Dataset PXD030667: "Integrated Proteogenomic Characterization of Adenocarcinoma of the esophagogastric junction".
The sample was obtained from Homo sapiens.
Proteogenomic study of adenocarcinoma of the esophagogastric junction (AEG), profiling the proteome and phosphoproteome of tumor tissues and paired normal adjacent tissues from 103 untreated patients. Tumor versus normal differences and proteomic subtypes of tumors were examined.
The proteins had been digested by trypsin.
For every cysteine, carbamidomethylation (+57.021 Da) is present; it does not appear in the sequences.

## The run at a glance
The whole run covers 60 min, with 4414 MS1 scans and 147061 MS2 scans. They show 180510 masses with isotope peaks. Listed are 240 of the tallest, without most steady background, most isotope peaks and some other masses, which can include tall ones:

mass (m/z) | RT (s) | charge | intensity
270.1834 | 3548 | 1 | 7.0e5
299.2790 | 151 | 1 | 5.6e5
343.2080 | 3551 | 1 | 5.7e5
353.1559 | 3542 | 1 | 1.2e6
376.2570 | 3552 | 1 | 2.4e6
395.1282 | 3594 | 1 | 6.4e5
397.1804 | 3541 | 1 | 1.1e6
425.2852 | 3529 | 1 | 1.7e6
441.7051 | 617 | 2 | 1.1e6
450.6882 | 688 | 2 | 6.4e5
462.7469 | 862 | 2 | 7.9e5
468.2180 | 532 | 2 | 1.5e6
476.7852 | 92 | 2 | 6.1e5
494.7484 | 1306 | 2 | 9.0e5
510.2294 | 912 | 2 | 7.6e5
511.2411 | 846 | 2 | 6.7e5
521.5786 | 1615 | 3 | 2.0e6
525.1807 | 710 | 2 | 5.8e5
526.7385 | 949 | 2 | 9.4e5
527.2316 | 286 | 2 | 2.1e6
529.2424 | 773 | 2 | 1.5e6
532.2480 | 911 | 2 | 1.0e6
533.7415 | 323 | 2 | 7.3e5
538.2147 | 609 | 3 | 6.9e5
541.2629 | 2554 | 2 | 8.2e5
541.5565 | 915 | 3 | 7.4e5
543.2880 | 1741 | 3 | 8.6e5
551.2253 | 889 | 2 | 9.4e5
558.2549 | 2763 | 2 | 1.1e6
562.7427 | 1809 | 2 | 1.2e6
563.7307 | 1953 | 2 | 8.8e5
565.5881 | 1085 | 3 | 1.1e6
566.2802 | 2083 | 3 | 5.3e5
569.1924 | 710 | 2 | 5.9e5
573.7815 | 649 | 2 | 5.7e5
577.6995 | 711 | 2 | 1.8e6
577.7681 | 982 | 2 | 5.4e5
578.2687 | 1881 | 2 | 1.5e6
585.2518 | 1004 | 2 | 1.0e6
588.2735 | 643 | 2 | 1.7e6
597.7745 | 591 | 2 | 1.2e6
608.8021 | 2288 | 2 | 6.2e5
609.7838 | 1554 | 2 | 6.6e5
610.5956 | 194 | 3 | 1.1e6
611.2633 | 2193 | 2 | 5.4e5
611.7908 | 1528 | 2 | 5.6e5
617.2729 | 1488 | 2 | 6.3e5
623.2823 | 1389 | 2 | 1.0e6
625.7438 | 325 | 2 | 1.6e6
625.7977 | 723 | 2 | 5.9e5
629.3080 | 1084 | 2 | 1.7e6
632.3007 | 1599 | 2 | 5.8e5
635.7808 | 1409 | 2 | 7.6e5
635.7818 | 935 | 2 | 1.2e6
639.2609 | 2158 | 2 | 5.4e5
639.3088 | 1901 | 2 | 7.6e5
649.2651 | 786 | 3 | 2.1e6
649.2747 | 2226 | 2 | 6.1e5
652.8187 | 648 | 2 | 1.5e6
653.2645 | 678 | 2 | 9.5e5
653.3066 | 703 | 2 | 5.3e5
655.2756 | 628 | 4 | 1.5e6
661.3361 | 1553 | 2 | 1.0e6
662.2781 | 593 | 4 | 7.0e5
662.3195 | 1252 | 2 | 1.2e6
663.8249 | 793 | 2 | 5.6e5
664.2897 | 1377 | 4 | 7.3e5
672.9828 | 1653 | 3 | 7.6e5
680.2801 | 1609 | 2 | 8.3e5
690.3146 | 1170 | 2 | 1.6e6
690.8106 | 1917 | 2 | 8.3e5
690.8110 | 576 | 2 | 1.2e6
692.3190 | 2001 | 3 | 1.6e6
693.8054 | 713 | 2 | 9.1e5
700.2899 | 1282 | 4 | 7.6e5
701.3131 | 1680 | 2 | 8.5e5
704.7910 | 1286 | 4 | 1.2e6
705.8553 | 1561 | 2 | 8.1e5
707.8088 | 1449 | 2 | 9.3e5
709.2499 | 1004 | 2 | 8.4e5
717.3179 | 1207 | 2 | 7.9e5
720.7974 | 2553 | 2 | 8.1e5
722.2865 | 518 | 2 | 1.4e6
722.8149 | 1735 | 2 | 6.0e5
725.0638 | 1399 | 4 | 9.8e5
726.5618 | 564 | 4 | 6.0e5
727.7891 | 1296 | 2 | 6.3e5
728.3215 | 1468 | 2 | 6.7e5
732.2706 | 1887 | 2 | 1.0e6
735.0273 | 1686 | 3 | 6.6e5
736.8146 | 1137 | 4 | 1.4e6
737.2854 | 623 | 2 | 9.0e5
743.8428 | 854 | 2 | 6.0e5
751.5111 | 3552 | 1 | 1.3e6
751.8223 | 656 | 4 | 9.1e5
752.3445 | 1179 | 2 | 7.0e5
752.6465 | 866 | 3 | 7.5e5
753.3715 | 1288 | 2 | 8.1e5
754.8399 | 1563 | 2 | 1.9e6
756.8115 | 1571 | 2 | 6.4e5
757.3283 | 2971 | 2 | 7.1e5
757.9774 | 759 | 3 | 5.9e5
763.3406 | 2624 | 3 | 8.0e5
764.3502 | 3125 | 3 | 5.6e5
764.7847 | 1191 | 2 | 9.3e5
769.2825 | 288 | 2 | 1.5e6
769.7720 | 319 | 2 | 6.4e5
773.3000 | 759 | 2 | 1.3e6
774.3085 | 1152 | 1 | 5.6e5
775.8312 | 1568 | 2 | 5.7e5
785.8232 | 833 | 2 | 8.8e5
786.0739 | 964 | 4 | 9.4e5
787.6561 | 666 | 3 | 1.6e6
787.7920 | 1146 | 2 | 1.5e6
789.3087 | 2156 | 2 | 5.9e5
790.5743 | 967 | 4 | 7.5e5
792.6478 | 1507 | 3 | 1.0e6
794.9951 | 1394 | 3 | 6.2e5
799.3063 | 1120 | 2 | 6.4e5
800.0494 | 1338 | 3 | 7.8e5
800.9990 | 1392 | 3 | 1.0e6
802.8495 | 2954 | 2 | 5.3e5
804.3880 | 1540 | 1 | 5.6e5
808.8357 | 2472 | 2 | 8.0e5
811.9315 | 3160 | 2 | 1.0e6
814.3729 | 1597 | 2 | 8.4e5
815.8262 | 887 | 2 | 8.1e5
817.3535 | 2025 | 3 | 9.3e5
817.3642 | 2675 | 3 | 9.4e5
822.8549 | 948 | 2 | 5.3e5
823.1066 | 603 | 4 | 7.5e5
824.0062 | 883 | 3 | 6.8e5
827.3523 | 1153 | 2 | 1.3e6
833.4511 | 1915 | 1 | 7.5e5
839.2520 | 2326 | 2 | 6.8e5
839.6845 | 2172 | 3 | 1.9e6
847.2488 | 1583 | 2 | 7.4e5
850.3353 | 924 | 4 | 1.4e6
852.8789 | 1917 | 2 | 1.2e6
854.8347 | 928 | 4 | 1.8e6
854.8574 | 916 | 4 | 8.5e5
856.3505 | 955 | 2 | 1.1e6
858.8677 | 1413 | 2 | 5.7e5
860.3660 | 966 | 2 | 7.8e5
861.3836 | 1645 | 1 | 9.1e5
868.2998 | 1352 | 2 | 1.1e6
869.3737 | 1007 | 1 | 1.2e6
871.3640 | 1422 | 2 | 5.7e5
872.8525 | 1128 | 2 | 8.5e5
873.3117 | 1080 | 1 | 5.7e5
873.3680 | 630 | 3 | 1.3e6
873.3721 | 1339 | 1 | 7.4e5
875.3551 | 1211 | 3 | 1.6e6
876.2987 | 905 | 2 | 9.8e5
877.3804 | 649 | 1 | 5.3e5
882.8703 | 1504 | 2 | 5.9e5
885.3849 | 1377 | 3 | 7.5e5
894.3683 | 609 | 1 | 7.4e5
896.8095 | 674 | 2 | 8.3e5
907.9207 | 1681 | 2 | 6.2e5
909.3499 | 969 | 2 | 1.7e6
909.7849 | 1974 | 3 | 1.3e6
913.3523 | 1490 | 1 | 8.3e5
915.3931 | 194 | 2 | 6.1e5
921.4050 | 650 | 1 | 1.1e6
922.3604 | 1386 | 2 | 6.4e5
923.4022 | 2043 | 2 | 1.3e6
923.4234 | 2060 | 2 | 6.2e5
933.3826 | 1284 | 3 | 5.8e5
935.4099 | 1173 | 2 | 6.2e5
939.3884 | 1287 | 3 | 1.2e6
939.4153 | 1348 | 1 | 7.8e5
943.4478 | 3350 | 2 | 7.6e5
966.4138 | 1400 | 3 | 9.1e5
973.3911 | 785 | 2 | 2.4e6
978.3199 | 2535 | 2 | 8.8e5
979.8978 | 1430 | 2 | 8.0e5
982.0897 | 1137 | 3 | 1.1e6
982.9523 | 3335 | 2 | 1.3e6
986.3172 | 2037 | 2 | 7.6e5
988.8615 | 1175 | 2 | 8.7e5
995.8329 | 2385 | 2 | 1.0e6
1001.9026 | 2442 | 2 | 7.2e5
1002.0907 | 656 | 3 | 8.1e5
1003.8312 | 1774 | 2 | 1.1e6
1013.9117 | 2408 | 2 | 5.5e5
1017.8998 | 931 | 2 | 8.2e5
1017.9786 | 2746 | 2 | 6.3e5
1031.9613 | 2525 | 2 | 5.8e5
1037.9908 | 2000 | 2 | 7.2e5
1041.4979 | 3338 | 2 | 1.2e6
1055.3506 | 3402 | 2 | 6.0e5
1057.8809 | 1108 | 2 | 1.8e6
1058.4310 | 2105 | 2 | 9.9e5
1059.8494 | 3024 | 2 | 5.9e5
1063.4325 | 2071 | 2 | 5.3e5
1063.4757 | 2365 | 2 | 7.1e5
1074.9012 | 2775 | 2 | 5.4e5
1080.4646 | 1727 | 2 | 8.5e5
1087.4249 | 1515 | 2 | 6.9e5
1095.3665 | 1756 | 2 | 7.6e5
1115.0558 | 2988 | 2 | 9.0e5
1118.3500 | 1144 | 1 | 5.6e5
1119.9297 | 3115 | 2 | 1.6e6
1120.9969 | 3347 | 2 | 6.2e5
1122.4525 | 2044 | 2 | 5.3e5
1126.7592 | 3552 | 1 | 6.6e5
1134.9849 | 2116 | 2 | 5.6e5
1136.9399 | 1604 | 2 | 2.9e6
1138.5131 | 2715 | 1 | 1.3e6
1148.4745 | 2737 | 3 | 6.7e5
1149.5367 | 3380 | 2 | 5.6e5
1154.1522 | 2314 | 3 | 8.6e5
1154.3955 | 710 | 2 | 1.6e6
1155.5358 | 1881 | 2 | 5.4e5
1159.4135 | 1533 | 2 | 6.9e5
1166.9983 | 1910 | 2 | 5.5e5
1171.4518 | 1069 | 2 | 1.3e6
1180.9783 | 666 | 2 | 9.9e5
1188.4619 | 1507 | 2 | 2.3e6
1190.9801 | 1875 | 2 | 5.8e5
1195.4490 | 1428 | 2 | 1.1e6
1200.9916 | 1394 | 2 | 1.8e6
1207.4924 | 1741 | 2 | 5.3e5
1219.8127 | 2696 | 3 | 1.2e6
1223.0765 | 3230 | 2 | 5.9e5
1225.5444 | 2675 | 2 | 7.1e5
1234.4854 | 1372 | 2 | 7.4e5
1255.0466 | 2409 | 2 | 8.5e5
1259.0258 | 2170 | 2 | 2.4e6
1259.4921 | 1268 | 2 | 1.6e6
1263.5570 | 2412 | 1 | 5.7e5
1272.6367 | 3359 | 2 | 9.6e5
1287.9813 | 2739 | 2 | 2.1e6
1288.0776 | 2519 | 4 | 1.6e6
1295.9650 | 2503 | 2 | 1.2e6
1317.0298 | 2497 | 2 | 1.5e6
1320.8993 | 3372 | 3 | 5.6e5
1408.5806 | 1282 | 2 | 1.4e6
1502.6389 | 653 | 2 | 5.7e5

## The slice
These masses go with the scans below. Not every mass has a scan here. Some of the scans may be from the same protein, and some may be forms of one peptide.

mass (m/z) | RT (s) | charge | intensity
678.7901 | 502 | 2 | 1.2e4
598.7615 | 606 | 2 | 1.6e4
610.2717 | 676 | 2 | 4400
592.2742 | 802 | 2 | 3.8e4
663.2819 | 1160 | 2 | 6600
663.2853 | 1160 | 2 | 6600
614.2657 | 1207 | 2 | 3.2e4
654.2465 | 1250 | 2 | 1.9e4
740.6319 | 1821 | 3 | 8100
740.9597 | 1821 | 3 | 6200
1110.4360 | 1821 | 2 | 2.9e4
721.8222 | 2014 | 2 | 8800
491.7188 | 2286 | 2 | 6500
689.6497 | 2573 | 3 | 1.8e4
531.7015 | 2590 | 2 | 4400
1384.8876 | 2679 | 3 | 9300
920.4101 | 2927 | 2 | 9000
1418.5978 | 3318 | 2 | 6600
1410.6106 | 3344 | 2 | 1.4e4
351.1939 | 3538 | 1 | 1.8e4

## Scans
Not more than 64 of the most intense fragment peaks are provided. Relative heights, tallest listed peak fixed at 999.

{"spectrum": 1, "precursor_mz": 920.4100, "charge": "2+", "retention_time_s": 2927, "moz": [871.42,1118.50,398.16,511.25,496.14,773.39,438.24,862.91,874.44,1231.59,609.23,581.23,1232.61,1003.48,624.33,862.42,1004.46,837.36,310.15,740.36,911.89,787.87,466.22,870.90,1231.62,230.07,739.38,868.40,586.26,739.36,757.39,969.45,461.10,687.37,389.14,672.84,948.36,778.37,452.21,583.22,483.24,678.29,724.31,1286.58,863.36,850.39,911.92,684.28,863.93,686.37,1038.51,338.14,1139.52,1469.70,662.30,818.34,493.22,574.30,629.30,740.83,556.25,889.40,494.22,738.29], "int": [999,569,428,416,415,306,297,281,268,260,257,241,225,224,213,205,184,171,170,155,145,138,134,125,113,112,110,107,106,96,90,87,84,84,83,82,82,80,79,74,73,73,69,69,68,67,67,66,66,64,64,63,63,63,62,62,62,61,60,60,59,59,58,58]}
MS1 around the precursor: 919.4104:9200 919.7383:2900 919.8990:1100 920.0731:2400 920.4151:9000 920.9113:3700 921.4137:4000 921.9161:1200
Candidate: S(+79.97)VNDLLDETSTFKPGH (confidence 0.99)
From: Pleckstrin homology domain-containing family M member 3 (PLEKHM3, Q6ZWE6)
Assignments: y3 = 310.15 | y4 = 438.24 | y7 = 773.39 | y8 = 874.44 | y9 = 1003.48 | y10 = 1118.50 | y11 = 1231.59 | y12²⁺ = 672.84 | b4 = 496.14 | b5 = 609.23 | y14-H2O²⁺ = 778.37 | b4-H3PO4 = 398.16 | b5-H3PO4 = 511.25 | b6-H3PO4 = 624.33 | b7-H3PO4 = 739.36 | b8-H3PO4 = 868.40 | b8-H2O = 948.36 | b9-H3PO4 = 969.45 | a5 = 581.23 | prec-H3PO4²⁺ = 871.42 | prec-NH3²⁺ = 911.89 | int ND = 230.07

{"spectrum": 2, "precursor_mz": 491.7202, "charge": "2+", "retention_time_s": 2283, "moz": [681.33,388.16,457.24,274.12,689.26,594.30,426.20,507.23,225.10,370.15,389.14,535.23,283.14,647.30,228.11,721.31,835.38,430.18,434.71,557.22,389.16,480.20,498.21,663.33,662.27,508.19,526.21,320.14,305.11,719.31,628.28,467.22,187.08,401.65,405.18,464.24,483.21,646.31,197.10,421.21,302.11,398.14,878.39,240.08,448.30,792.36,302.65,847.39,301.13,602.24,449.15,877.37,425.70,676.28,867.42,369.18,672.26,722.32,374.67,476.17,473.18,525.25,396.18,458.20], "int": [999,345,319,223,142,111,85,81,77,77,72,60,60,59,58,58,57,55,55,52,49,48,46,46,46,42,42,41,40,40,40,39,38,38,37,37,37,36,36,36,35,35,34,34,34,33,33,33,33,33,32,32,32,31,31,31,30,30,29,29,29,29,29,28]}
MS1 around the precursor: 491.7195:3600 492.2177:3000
Candidate: DWSHYFK (confidence 0.98)
From: Keratin, type I cytoskeletal 18 (KRT18, P05783) (or a close relative)
Assignments: y3 = 457.24 | y4 = 594.30 | y5 = 681.33 | y6 = 867.42 | b2 = 302.11 | b3 = 389.14 | b4 = 526.21 | b5 = 689.26 | y5-H2O = 663.33 | y6-NH3²⁺ = 425.70 | b4-H2O = 508.19 | a2 = 274.12 | a4 = 498.21 | prec-NH3²⁺ = 483.21 | int SH-CO = 197.10 | int SH = 225.10 | int HY = 301.13 | int SHY-H2O = 370.15 | int SHY = 388.16 | int SHYF = 535.23

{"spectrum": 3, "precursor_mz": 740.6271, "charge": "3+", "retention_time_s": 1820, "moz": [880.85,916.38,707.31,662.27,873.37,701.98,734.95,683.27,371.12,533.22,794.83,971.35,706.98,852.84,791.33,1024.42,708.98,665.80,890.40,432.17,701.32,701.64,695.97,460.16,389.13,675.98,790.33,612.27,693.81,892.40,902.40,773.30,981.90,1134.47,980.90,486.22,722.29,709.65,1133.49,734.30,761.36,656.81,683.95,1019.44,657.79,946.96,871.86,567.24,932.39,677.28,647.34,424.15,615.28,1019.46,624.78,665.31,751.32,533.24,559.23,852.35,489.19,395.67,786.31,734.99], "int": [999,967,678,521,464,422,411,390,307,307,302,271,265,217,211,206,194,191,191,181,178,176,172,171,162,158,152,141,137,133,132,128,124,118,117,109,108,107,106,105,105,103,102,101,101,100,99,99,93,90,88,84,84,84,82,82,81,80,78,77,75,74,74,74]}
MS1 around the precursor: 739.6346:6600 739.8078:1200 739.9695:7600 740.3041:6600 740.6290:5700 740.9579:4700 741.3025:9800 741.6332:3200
Candidate: GDSEAGDSDY(+79.97)DLGRDSPIDR (confidence 0.75); or GDSEAGDSDYDLGRDS(+79.97)PIDR (confidence 0.15)
Positional isomers that this scan does not fully resolve.
From: Protocadherin-18 (PCDH18, Q9HCL0)
Assignments for the leading candidate: y11²⁺ = 693.81 | y12²⁺ = 751.32 | y13²⁺ = 794.83 | y14²⁺ = 852.35 | y15²⁺ = 880.85 | y16²⁺ = 916.38 | y17²⁺ = 980.90 | y18²⁺ = 1024.42 | y18³⁺ = 683.27 | b4 = 389.13 | b5 = 460.16 | y13-NH3²⁺ = 786.31 | y15-H2O²⁺ = 871.86 | b4-H2O = 371.12 | a5 = 432.17 | prec-NH3³⁺ = 734.95

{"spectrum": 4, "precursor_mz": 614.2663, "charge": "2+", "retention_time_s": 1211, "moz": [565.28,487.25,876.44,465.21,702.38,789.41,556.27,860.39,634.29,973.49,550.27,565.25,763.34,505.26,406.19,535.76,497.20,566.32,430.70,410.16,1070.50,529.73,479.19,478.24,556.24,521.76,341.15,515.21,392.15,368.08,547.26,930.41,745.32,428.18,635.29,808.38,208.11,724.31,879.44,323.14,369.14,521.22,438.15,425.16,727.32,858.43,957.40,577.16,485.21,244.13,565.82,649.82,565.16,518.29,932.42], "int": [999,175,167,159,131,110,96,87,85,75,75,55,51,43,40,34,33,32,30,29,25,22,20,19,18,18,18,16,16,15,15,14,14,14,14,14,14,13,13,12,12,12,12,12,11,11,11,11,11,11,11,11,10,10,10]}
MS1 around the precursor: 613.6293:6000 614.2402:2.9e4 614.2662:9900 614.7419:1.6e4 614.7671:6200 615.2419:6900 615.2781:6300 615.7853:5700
Candidate: SS(+79.97)PSSSPTLER (confidence 0.95)
From: Protocadherin-18 (PCDH18, Q9HCL0)
Assignments: y4 = 518.29 | y6 = 702.38 | y7 = 789.41 | y8 = 876.44 | y9 = 973.49 | y9²⁺ = 487.25 | y8-H2O = 858.43 | y9-H2O²⁺ = 478.24 | y10-H3PO4²⁺ = 521.76 | b4-H3PO4 = 341.15 | b5-H3PO4 = 428.18 | b6-H3PO4 = 515.21 | prec-H3PO4²⁺ = 565.28

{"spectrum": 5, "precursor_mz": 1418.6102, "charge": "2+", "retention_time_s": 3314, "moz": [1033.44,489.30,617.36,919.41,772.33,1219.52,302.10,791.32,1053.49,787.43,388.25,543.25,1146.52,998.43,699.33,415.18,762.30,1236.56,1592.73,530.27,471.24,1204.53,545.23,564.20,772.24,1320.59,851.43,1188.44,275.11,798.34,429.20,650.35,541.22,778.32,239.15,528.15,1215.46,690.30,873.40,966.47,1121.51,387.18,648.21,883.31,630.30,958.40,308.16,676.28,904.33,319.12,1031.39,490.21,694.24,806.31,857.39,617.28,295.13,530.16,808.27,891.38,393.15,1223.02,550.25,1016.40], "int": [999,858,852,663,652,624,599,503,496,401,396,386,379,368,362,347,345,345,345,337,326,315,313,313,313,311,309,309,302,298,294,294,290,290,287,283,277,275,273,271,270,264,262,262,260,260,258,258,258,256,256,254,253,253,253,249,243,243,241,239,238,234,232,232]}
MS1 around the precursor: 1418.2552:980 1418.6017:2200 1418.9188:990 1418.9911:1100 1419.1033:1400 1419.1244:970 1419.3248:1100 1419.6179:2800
Candidate: LLEDGEDFNLGDALDS(+79.97)SNSM(+15.99)QTIQK (confidence 0.50); or LLEDGEDFNLGDALDSS(+79.97)NSM(+15.99)QTIQK (confidence 0.40)
Positional isomers that this scan does not fully resolve.
From: Keratin, type I cytoskeletal 18 (KRT18, P05783) (or a close relative)
Assignments for the leading candidate: y3 = 388.25 | y4 = 489.30 | y5 = 617.36 | y7 = 851.43 | y10 = 1219.52 | b4 = 471.24 | b7 = 772.33 | b8 = 919.41 | b9 = 1033.44 | b10 = 1146.52 | y7-CH4SO = 787.43 | y10-H3PO4 = 1121.51 | y11-H3PO4 = 1236.56 | y15-H3PO4 = 1592.73 | b9-NH3 = 1016.40 | int LEDG = 415.18

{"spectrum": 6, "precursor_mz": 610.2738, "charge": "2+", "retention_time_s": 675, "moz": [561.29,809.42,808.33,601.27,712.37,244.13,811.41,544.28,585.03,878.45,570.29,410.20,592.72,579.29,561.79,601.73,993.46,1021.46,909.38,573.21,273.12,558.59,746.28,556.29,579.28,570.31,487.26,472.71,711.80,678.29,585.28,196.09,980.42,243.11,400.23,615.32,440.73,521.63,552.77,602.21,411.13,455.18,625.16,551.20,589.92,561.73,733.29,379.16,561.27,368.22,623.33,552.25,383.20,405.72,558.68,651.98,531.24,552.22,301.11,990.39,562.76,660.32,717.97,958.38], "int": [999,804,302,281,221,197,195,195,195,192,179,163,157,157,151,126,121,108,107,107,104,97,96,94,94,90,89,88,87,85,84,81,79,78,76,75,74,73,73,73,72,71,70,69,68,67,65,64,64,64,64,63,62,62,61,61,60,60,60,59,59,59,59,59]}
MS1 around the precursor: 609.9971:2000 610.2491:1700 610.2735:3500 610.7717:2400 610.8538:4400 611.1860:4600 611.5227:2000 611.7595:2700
Candidate: KDS(+79.97)PPAGSPAGR (confidence 0.99)
From: E3 ubiquitin-protein ligase parkin (PRKN, O60260)
Assignments: y4 = 400.23 | y5 = 487.26 | y6 = 544.28 | y7 = 615.32 | y8 = 712.37 | y9 = 809.42 | b2 = 244.13 | b3 = 411.13 | b7 = 733.29 | y4-NH3 = 383.20 | y10-H3PO4 = 878.45 | y11-H3PO4 = 993.46 | b4-H3PO4 = 410.20 | prec-H3PO4²⁺ = 561.29 | prec-H2O²⁺ = 601.27

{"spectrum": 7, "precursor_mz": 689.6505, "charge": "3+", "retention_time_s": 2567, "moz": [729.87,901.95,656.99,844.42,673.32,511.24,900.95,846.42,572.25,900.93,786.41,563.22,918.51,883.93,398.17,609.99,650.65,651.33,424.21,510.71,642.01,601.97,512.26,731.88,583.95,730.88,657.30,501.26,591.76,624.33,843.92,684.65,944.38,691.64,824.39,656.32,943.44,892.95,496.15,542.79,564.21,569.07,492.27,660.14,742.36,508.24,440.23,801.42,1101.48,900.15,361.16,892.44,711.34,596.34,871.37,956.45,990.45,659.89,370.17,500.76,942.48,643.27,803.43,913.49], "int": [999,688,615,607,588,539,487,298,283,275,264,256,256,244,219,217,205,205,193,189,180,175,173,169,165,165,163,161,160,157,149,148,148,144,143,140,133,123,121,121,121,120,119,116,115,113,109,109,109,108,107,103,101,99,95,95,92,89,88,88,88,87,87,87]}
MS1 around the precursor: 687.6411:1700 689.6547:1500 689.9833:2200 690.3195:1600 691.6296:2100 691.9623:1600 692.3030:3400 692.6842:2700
Candidate: S(+79.97)VNDLLDETSTFKPGHAR (confidence 0.90)
From: Pleckstrin homology domain-containing family M member 3 (PLEKHM3, Q6ZWE6)
Assignments: y4 = 440.23 | y8 = 913.49 | y9²⁺ = 500.76 | y12²⁺ = 673.32 | y13²⁺ = 729.87 | y14²⁺ = 786.41 | y15²⁺ = 843.92 | y16²⁺ = 900.95 | b4 = 496.15 | y16-NH3²⁺ = 892.44 | b4-H3PO4 = 398.17 | b5-H3PO4 = 511.24 | b6-H3PO4 = 624.33 | prec-H3PO4³⁺ = 656.99

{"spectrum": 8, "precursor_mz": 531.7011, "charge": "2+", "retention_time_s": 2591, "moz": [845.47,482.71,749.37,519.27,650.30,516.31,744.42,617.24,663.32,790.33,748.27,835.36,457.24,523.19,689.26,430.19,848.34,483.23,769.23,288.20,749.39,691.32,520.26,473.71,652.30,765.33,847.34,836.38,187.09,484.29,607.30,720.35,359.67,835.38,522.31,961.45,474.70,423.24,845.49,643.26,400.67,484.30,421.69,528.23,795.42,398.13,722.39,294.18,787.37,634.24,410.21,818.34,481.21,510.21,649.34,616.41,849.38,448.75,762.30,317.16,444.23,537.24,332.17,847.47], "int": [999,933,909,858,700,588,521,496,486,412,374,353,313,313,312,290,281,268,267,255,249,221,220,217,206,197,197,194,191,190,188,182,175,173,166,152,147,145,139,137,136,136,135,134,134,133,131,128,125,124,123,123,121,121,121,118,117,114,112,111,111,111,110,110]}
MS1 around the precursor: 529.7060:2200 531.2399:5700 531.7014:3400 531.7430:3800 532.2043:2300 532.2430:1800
Candidate: DWS(+79.97)HYFK (confidence 0.95)
From: Keratin, type I cytoskeletal 18 (KRT18, P05783) (or a close relative)
Assignments: y2 = 294.18 | y3 = 457.24 | b5 = 769.23 | y5-H3PO4 = 663.32 | y5-H3PO4²⁺ = 332.17 | b6-H3PO4 = 818.34 | prec-H3PO4²⁺ = 482.71 | prec-NH3²⁺ = 523.19

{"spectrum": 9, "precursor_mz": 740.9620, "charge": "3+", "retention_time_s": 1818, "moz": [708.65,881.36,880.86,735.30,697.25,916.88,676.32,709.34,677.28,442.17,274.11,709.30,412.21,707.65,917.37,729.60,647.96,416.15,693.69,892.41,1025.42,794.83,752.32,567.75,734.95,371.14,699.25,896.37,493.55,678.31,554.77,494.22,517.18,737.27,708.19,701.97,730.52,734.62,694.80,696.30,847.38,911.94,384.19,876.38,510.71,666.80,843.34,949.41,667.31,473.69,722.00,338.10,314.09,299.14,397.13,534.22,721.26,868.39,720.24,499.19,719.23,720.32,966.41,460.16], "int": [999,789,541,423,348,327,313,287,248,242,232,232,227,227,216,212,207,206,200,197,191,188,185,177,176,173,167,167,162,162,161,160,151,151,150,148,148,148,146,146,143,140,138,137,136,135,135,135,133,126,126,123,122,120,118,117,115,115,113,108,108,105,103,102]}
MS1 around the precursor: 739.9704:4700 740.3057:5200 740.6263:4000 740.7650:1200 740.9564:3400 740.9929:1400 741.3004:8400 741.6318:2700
Candidate: GDSEAGDSDYDLGRDS(+79.97)PIDR with an M+1 precursor (confidence 0.25); or GDSEAGDSDY(+79.97)DLGRDSPIDR with an M+1 precursor (confidence 0.10)
Positional isomers that this scan does not fully resolve.
From: Protocadherin-18 (PCDH18, Q9HCL0), if the peptide is right
Assignments for the leading candidate: y9²⁺ = 554.77 | y13²⁺ = 794.83 | y15²⁺ = 880.86 | b5 = 460.16 | b6 = 517.18 | b8 = 719.23 | y14-H2O²⁺ = 843.34 | b18-H3PO4²⁺ = 916.88 | prec-H2O³⁺ = 734.62 | prec-NH3³⁺ = 734.95 | b8 iso1 = 720.24 | y15²⁺ iso1 = 881.36

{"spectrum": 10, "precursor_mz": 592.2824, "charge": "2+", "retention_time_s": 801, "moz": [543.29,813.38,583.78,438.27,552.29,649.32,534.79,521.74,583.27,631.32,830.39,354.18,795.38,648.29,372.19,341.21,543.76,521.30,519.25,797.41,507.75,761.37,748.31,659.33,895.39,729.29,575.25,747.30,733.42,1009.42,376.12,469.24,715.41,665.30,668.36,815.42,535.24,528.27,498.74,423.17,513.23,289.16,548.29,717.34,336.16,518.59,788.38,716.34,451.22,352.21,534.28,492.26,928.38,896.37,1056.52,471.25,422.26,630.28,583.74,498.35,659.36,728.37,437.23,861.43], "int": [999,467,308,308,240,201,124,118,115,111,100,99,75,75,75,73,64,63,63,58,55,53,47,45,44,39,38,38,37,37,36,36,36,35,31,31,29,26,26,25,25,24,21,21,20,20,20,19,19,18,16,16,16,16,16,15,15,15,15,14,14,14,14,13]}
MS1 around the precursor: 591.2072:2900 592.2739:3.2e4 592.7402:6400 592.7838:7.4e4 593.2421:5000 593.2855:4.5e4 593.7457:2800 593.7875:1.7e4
Candidate: VRS(+79.97)LETENR (confidence 0.99)
From: Keratin, type I cytoskeletal 18 (KRT18, P05783) (or a close relative)
Assignments: y2 = 289.16 | y4 = 519.25 | y5 = 648.29 | y6 = 761.37 | y7 = 928.38 | b3 = 423.17 | b5 = 665.30 | b7 = 895.39 | b8 = 1009.42 | y5-H2O = 630.28 | y6-H2O²⁺ = 372.19 | y7-H3PO4 = 830.39 | b7-H3PO4 = 797.41 | prec-H3PO4²⁺ = 543.29 | prec-H2O²⁺ = 583.27

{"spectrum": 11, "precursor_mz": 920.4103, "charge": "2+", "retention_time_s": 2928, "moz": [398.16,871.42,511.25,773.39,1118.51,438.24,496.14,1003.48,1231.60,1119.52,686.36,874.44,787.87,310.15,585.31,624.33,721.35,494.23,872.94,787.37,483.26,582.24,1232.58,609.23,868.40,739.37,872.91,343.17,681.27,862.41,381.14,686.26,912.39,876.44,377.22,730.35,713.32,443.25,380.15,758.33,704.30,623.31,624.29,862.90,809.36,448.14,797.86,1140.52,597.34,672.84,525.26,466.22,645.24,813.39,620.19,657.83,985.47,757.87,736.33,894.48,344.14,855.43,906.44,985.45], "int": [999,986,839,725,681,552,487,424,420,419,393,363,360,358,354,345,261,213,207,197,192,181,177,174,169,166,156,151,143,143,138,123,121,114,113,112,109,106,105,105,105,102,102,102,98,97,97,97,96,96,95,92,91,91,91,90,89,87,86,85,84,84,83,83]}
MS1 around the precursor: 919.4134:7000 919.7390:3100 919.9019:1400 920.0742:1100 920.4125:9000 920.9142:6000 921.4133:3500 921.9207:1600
The same precursor as scan 1 and at about the same time. The peaks in common include scan 1's y3, y4, y7, y8, y9, y10, y11 and y12²⁺.
Candidate: S(+79.97)VNDLLDETSTFKPGH (confidence 0.99)
From: Pleckstrin homology domain-containing family M member 3 (PLEKHM3, Q6ZWE6)
Assignments: y3 = 310.15 | y4 = 438.24 | y5 = 585.31 | y6 = 686.36 | y7 = 773.39 | y8 = 874.44 | y9 = 1003.48 | y10 = 1118.51 | y11 = 1231.60 | y12²⁺ = 672.84 | y13²⁺ = 730.35 | y14²⁺ = 787.37 | b4 = 496.14 | b5 = 609.23 | y9-H2O = 985.47 | y13-H2O²⁺ = 721.35 | b4-H3PO4 = 398.16 | b5-H3PO4 = 511.25 | b6-H3PO4 = 624.33 | b6-H2O = 704.30 | b7-H3PO4 = 739.37 | b8-H3PO4 = 868.40 | prec-H3PO4²⁺ = 871.42 | int TFK = 377.22 | y14²⁺ iso1 = 787.87

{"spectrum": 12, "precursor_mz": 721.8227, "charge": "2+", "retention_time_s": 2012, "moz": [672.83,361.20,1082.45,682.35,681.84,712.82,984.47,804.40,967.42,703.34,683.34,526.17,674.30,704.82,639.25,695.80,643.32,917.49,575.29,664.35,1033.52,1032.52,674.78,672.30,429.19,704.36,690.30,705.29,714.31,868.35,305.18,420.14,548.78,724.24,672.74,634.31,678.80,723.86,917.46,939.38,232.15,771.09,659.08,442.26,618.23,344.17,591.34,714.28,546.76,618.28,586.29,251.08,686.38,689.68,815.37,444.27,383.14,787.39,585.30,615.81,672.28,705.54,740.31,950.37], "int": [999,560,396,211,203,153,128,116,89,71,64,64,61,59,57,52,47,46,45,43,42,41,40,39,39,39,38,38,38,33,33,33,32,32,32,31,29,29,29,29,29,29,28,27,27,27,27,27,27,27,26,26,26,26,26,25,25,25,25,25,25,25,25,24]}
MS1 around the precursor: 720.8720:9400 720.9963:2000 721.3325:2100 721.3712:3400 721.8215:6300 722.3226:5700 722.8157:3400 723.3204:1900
Candidate: SRS(+79.97)DITQVDWR (confidence 0.55); or S(+79.97)RSDITQVDWR (confidence 0.45)
Positional isomers that this scan does not fully resolve.
From: Pleckstrin homology domain-containing family M member 3 (PLEKHM3, Q6ZWE6)
Assignments for the leading candidate: y2 = 361.20 | y4 = 575.29 | y5 = 703.34 | y6 = 804.40 | y7 = 917.49 | y8 = 1032.52 | b4 = 526.17 | b5 = 639.25 | b6 = 740.31 | b7 = 868.35 | b8 = 967.42 | b9 = 1082.45 | y2-NH3 = 344.17 | b9-H3PO4 = 984.47 | a3 = 383.14 | prec-H3PO4²⁺ = 672.83 | prec-H2O²⁺ = 712.82 | y8 iso1 = 1033.52

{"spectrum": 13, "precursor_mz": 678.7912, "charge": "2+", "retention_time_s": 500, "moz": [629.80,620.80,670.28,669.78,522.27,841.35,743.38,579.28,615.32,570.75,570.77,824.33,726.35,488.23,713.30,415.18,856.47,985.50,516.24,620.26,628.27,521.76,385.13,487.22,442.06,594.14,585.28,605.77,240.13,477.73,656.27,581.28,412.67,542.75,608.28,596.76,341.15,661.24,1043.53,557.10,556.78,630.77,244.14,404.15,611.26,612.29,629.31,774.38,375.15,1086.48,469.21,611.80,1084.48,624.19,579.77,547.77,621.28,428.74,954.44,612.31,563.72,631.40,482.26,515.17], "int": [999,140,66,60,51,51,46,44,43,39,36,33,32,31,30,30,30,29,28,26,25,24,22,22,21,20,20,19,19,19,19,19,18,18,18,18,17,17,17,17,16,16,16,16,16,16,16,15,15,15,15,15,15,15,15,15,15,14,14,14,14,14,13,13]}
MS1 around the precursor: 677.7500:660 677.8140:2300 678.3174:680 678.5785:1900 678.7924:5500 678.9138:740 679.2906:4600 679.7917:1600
Candidate: (-17.03)-QQYLQS(+79.97)IEER (confidence 0.90)
From: Succinate dehydrogenase [ubiquinone] iron-sulfur subunit, mitochondrial (SDHB, P21912)
Assignments: y5 = 713.30 | y6 = 841.35 | y7 = 954.44 | y7²⁺ = 477.73 | b4 = 516.24 | y5-H3PO4 = 615.32 | y6-H3PO4 = 743.38 | y6-NH3 = 824.33 | y6-NH3²⁺ = 412.67 | y7-H3PO4 = 856.47 | y7-H3PO4²⁺ = 428.74 | y7-NH3²⁺ = 469.21 | b9-H3PO4 = 1084.48 | prec-H3PO4²⁺ = 629.80 | prec-H2O²⁺ = 669.78 | prec-NH3²⁺ = 670.28

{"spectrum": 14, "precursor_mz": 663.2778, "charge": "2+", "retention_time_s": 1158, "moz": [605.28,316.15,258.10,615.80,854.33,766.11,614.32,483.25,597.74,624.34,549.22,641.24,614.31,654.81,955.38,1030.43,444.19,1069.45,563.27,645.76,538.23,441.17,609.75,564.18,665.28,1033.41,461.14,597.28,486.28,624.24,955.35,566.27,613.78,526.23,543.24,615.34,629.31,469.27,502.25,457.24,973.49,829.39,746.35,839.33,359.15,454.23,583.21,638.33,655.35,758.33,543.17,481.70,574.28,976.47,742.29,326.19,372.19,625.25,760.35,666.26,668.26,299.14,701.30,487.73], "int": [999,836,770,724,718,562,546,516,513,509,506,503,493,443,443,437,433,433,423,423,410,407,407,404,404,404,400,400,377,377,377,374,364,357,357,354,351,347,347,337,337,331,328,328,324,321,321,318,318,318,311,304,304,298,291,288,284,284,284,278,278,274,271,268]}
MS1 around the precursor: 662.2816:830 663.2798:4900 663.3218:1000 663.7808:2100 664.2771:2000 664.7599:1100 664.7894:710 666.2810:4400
Candidate: EQLTNDKT(+79.97)PEA (confidence 0.99)
From: Integrin alpha-8 (ITGA8, P53708)
Assignments: y3 = 316.15 | y5 = 625.25 | y7 = 854.33 | y8 = 955.38 | b2 = 258.10 | b6 = 701.30 | b7 = 829.39 | y9-NH3²⁺ = 526.23 | b4-H2O = 454.23 | b10-H2O²⁺ = 609.75 | prec-H3PO4²⁺ = 614.31

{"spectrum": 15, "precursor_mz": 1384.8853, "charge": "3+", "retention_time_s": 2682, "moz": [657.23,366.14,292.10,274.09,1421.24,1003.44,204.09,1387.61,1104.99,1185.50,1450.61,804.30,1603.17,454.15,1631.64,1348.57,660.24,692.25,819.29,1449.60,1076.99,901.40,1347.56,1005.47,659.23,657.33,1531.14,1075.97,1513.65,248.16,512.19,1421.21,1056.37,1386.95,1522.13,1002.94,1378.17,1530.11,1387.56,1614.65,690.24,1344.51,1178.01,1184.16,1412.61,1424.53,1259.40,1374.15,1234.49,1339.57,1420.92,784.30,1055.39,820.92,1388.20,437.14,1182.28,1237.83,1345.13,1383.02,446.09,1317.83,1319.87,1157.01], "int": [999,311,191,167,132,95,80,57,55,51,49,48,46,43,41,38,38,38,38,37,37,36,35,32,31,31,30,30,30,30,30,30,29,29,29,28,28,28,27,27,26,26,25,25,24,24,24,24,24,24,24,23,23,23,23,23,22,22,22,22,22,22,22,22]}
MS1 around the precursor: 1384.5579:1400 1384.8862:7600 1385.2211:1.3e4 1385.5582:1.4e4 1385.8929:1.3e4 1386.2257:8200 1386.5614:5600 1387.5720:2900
Candidate: no reliable match

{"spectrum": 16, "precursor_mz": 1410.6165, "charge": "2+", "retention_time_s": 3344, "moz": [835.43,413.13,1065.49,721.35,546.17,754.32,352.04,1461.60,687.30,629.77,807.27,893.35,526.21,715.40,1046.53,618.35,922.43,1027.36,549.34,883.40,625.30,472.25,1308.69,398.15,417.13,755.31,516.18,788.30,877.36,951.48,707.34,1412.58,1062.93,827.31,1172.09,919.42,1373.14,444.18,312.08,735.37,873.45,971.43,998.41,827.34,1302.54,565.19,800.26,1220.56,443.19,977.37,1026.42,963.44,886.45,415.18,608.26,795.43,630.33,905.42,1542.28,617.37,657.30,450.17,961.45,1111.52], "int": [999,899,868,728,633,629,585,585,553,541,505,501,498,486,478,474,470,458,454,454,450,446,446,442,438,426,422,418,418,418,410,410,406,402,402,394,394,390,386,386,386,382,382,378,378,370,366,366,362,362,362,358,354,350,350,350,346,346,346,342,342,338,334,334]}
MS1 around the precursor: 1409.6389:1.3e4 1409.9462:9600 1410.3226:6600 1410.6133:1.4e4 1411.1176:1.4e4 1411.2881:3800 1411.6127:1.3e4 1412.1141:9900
Candidate: LLEDGEDFNLGDALDS(+79.97)SNSMQTIQK (confidence 0.40); or LLEDGEDFNLGDALDSS(+79.97)NSMQTIQK (confidence 0.15)
Positional isomers that this scan does not fully resolve.
From: Keratin, type I cytoskeletal 18 (KRT18, P05783) (or a close relative), if the peptide is right
Assignments for the leading candidate: y5 = 617.37 | y7 = 835.43 | b6 = 657.30 | b8 = 919.42 | y11-H3PO4 = 1220.56 | b7-H2O = 754.32

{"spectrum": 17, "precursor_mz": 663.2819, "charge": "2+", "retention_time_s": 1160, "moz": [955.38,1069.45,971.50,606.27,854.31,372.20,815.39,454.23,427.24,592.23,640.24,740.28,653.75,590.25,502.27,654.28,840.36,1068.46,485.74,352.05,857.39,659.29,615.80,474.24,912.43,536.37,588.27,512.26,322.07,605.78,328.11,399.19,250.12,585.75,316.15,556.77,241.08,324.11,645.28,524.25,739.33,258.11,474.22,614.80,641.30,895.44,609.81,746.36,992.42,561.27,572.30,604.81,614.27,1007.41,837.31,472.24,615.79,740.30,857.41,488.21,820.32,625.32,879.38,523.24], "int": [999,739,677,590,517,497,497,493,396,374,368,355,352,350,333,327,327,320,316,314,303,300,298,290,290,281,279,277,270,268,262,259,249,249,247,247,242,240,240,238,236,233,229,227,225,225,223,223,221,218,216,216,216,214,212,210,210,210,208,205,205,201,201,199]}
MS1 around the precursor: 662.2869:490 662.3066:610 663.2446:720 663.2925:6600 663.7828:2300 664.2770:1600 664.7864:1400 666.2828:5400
The same precursor as scan 14 and at about the same time. Recurring here: scan 14's b2, y3 and y8.
Candidate: EQLTNDKT(+79.97)PEA (confidence 0.98)
From: Integrin alpha-8 (ITGA8, P53708)
Assignments: y3 = 316.15 | y6 = 740.28 | y7 = 854.31 | y8 = 955.38 | y9 = 1068.46 | b2 = 258.11 | b4 = 472.24 | y4-H3PO4 = 399.19 | y7-NH3 = 837.31 | y8-H3PO4 = 857.41 | y9-H3PO4²⁺ = 485.74 | y10-NH3²⁺ = 590.25 | b2-NH3 = 241.08 | b4-H2O = 454.23 | b8-H3PO4 = 912.43 | b8-H2O = 992.42 | prec-H2O²⁺ = 654.28

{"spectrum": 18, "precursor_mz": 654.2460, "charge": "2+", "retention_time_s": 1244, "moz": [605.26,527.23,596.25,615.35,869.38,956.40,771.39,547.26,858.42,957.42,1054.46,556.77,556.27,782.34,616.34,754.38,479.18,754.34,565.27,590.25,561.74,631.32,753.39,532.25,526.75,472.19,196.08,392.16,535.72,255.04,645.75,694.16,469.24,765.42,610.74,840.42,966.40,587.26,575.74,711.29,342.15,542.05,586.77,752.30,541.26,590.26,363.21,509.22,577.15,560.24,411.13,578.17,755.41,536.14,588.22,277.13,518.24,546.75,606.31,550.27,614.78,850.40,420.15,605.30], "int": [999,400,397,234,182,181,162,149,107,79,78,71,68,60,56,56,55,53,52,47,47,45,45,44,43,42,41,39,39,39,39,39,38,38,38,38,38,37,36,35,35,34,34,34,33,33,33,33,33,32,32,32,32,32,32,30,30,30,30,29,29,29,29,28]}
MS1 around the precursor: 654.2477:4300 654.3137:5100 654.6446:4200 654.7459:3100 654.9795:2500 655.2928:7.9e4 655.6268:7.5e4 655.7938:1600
Against scan 4, the neutral mass is about 79.96 Da heavier. Moved by the same mass, divided by the ion's charge: that scan's y6 to 782.34, y7 to 869.38, y8 to 956.40, y9²⁺ to 527.23.
Candidate: SS(+79.97)PSSS(+79.97)PTLER (confidence 0.95)
From: Protocadherin-18 (PCDH18, Q9HCL0)
Assignments: y5 = 615.35 | y6 = 782.34 | y7 = 869.38 | y8 = 956.40 | y9²⁺ = 527.23 | y10²⁺ = 610.74 | b2 = 255.04 | y7-H3PO4 = 771.39 | y8-H3PO4 = 858.42 | y10-H3PO4²⁺ = 561.74 | prec-H3PO4²⁺ = 605.26 | prec-NH3²⁺ = 645.75

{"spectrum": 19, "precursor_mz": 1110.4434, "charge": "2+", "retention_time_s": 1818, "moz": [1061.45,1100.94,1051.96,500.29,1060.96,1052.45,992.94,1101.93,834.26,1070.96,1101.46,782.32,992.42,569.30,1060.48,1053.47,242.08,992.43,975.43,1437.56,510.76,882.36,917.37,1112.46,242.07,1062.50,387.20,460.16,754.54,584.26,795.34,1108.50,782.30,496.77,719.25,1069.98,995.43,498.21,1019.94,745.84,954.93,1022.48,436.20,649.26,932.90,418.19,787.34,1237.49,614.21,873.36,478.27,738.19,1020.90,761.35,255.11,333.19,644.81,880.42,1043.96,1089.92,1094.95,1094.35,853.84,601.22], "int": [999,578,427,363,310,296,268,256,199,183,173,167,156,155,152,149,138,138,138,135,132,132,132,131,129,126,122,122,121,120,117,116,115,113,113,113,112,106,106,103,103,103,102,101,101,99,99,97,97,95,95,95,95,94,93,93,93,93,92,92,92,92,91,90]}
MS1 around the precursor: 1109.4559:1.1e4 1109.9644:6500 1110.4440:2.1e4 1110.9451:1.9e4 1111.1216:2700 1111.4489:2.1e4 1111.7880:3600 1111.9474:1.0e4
Candidate: GDSEAGDSDYDLGRDS(+79.97)PIDR (confidence 0.99)
From: Protocadherin-18 (PCDH18, Q9HCL0)
Assignments: y4 = 500.29 | y6 = 782.32 | y8 = 995.43 | y9 = 1108.50 | b5 = 460.16 | b8 = 719.25 | b9 = 834.26 | y5-H3PO4 = 569.30 | y5-H2O = 649.26 | y11-H3PO4²⁺ = 644.81 | y13-H3PO4²⁺ = 745.84 | y18-H3PO4²⁺ = 975.43 | b3-H2O = 242.08 | b7-H2O = 614.21 | b11-H2O = 1094.35 | prec-H3PO4²⁺ = 1061.45 | prec-NH3²⁺ = 1101.93

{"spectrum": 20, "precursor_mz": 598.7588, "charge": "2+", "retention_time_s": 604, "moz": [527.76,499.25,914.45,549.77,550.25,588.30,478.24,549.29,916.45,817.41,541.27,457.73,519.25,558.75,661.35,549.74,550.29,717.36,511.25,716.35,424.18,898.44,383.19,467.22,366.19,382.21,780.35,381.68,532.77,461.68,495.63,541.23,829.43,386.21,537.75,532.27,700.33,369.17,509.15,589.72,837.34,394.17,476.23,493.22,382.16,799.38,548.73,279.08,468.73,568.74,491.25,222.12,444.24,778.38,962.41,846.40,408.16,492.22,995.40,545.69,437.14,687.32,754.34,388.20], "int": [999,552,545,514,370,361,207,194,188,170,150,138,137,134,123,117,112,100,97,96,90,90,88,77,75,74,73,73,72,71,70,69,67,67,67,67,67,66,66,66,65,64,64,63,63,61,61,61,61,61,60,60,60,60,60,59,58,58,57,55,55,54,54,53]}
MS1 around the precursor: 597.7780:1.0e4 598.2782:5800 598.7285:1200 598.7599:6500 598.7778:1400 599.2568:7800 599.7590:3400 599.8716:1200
Candidate: TT(+79.97)PTQPSEQK (confidence 0.85); or T(+79.97)TPTQPSEQK (confidence 0.10)
Positional isomers that this scan does not fully resolve.
From: SR-related and CTD-associated factor 4 (SCAF4, O95104)
Assignments for the leading candidate: y4 = 491.25 | y5 = 588.30 | y6 = 716.35 | y7 = 817.41 | y8 = 914.45 | y8²⁺ = 457.73 | y3-H2O = 386.21 | y7-H2O = 799.38 | y9-H3PO4²⁺ = 499.25 | b4-H3PO4 = 383.19 | b5-H3PO4 = 511.25 | prec-H3PO4²⁺ = 549.77

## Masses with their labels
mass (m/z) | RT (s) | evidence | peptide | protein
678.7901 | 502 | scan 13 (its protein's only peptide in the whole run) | (-17.03)-QQYLQS(+79.97)IEER | SDHB (rests on one peptide)
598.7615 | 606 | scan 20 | TT(+79.97)PTQPSEQK (site uncertain) | SCAF4
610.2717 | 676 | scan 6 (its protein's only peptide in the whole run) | KDS(+79.97)PPAGSPAGR | PRKN (rests on one peptide)
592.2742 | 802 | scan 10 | VRS(+79.97)LETENR | KRT18 (or a close relative)
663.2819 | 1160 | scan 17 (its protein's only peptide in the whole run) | EQLTNDKT(+79.97)PEA | ITGA8 (rests on one peptide)
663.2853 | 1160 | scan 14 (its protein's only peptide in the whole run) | EQLTNDKT(+79.97)PEA | ITGA8 (rests on one peptide)
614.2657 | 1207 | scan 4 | SS(+79.97)PSSSPTLER | PCDH18
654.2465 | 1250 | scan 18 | SS(+79.97)PSSS(+79.97)PTLER | PCDH18
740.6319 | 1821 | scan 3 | GDSEAGDSDY(+79.97)DLGRDSPIDR (site uncertain) | PCDH18
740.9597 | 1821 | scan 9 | GDSEAGDSDYDLGRDS(+79.97)PIDR with an M+1 precursor (only a guess) | PCDH18, if the peptide is right
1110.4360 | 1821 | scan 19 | GDSEAGDSDYDLGRDS(+79.97)PIDR | PCDH18
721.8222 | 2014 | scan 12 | SRS(+79.97)DITQVDWR (site uncertain) | PLEKHM3
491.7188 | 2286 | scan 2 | DWSHYFK | KRT18 (or a close relative)
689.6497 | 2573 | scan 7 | S(+79.97)VNDLLDETSTFKPGHAR | PLEKHM3
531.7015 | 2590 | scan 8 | DWS(+79.97)HYFK | KRT18 (or a close relative)
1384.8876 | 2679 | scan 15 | unknown | -
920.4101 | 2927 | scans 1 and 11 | S(+79.97)VNDLLDETSTFKPGH | PLEKHM3
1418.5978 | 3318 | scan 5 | LLEDGEDFNLGDALDS(+79.97)SNSM(+15.99)QTIQK (site uncertain) | KRT18 (or a close relative)
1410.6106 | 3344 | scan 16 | LLEDGEDFNLGDALDS(+79.97)SNSMQTIQK (only a guess) | KRT18 (or a close relative), if the peptide is right
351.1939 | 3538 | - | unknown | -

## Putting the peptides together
- Scans 1, 7, 11 and 12: 3 peptides of Pleckstrin homology domain-containing family M member 3 (PLEKHM3, Q6ZWE6). These scans cover residues 132-160 of its 761 residues.
- Scans 2, 5, 8 and 10: 3 peptides of Keratin, type I cytoskeletal 18 (KRT18, P05783). These scans cover residues 98-106, 125-131 and 383-407 of its 430 residues. Scan 16 may belong here too.
- Scans 3, 4, 18 and 19: 2 peptides of Protocadherin-18 (PCDH18, Q9HCL0). These scans cover residues 777-787 and 876-895 of its 1135 residues. Scan 9 may belong here too.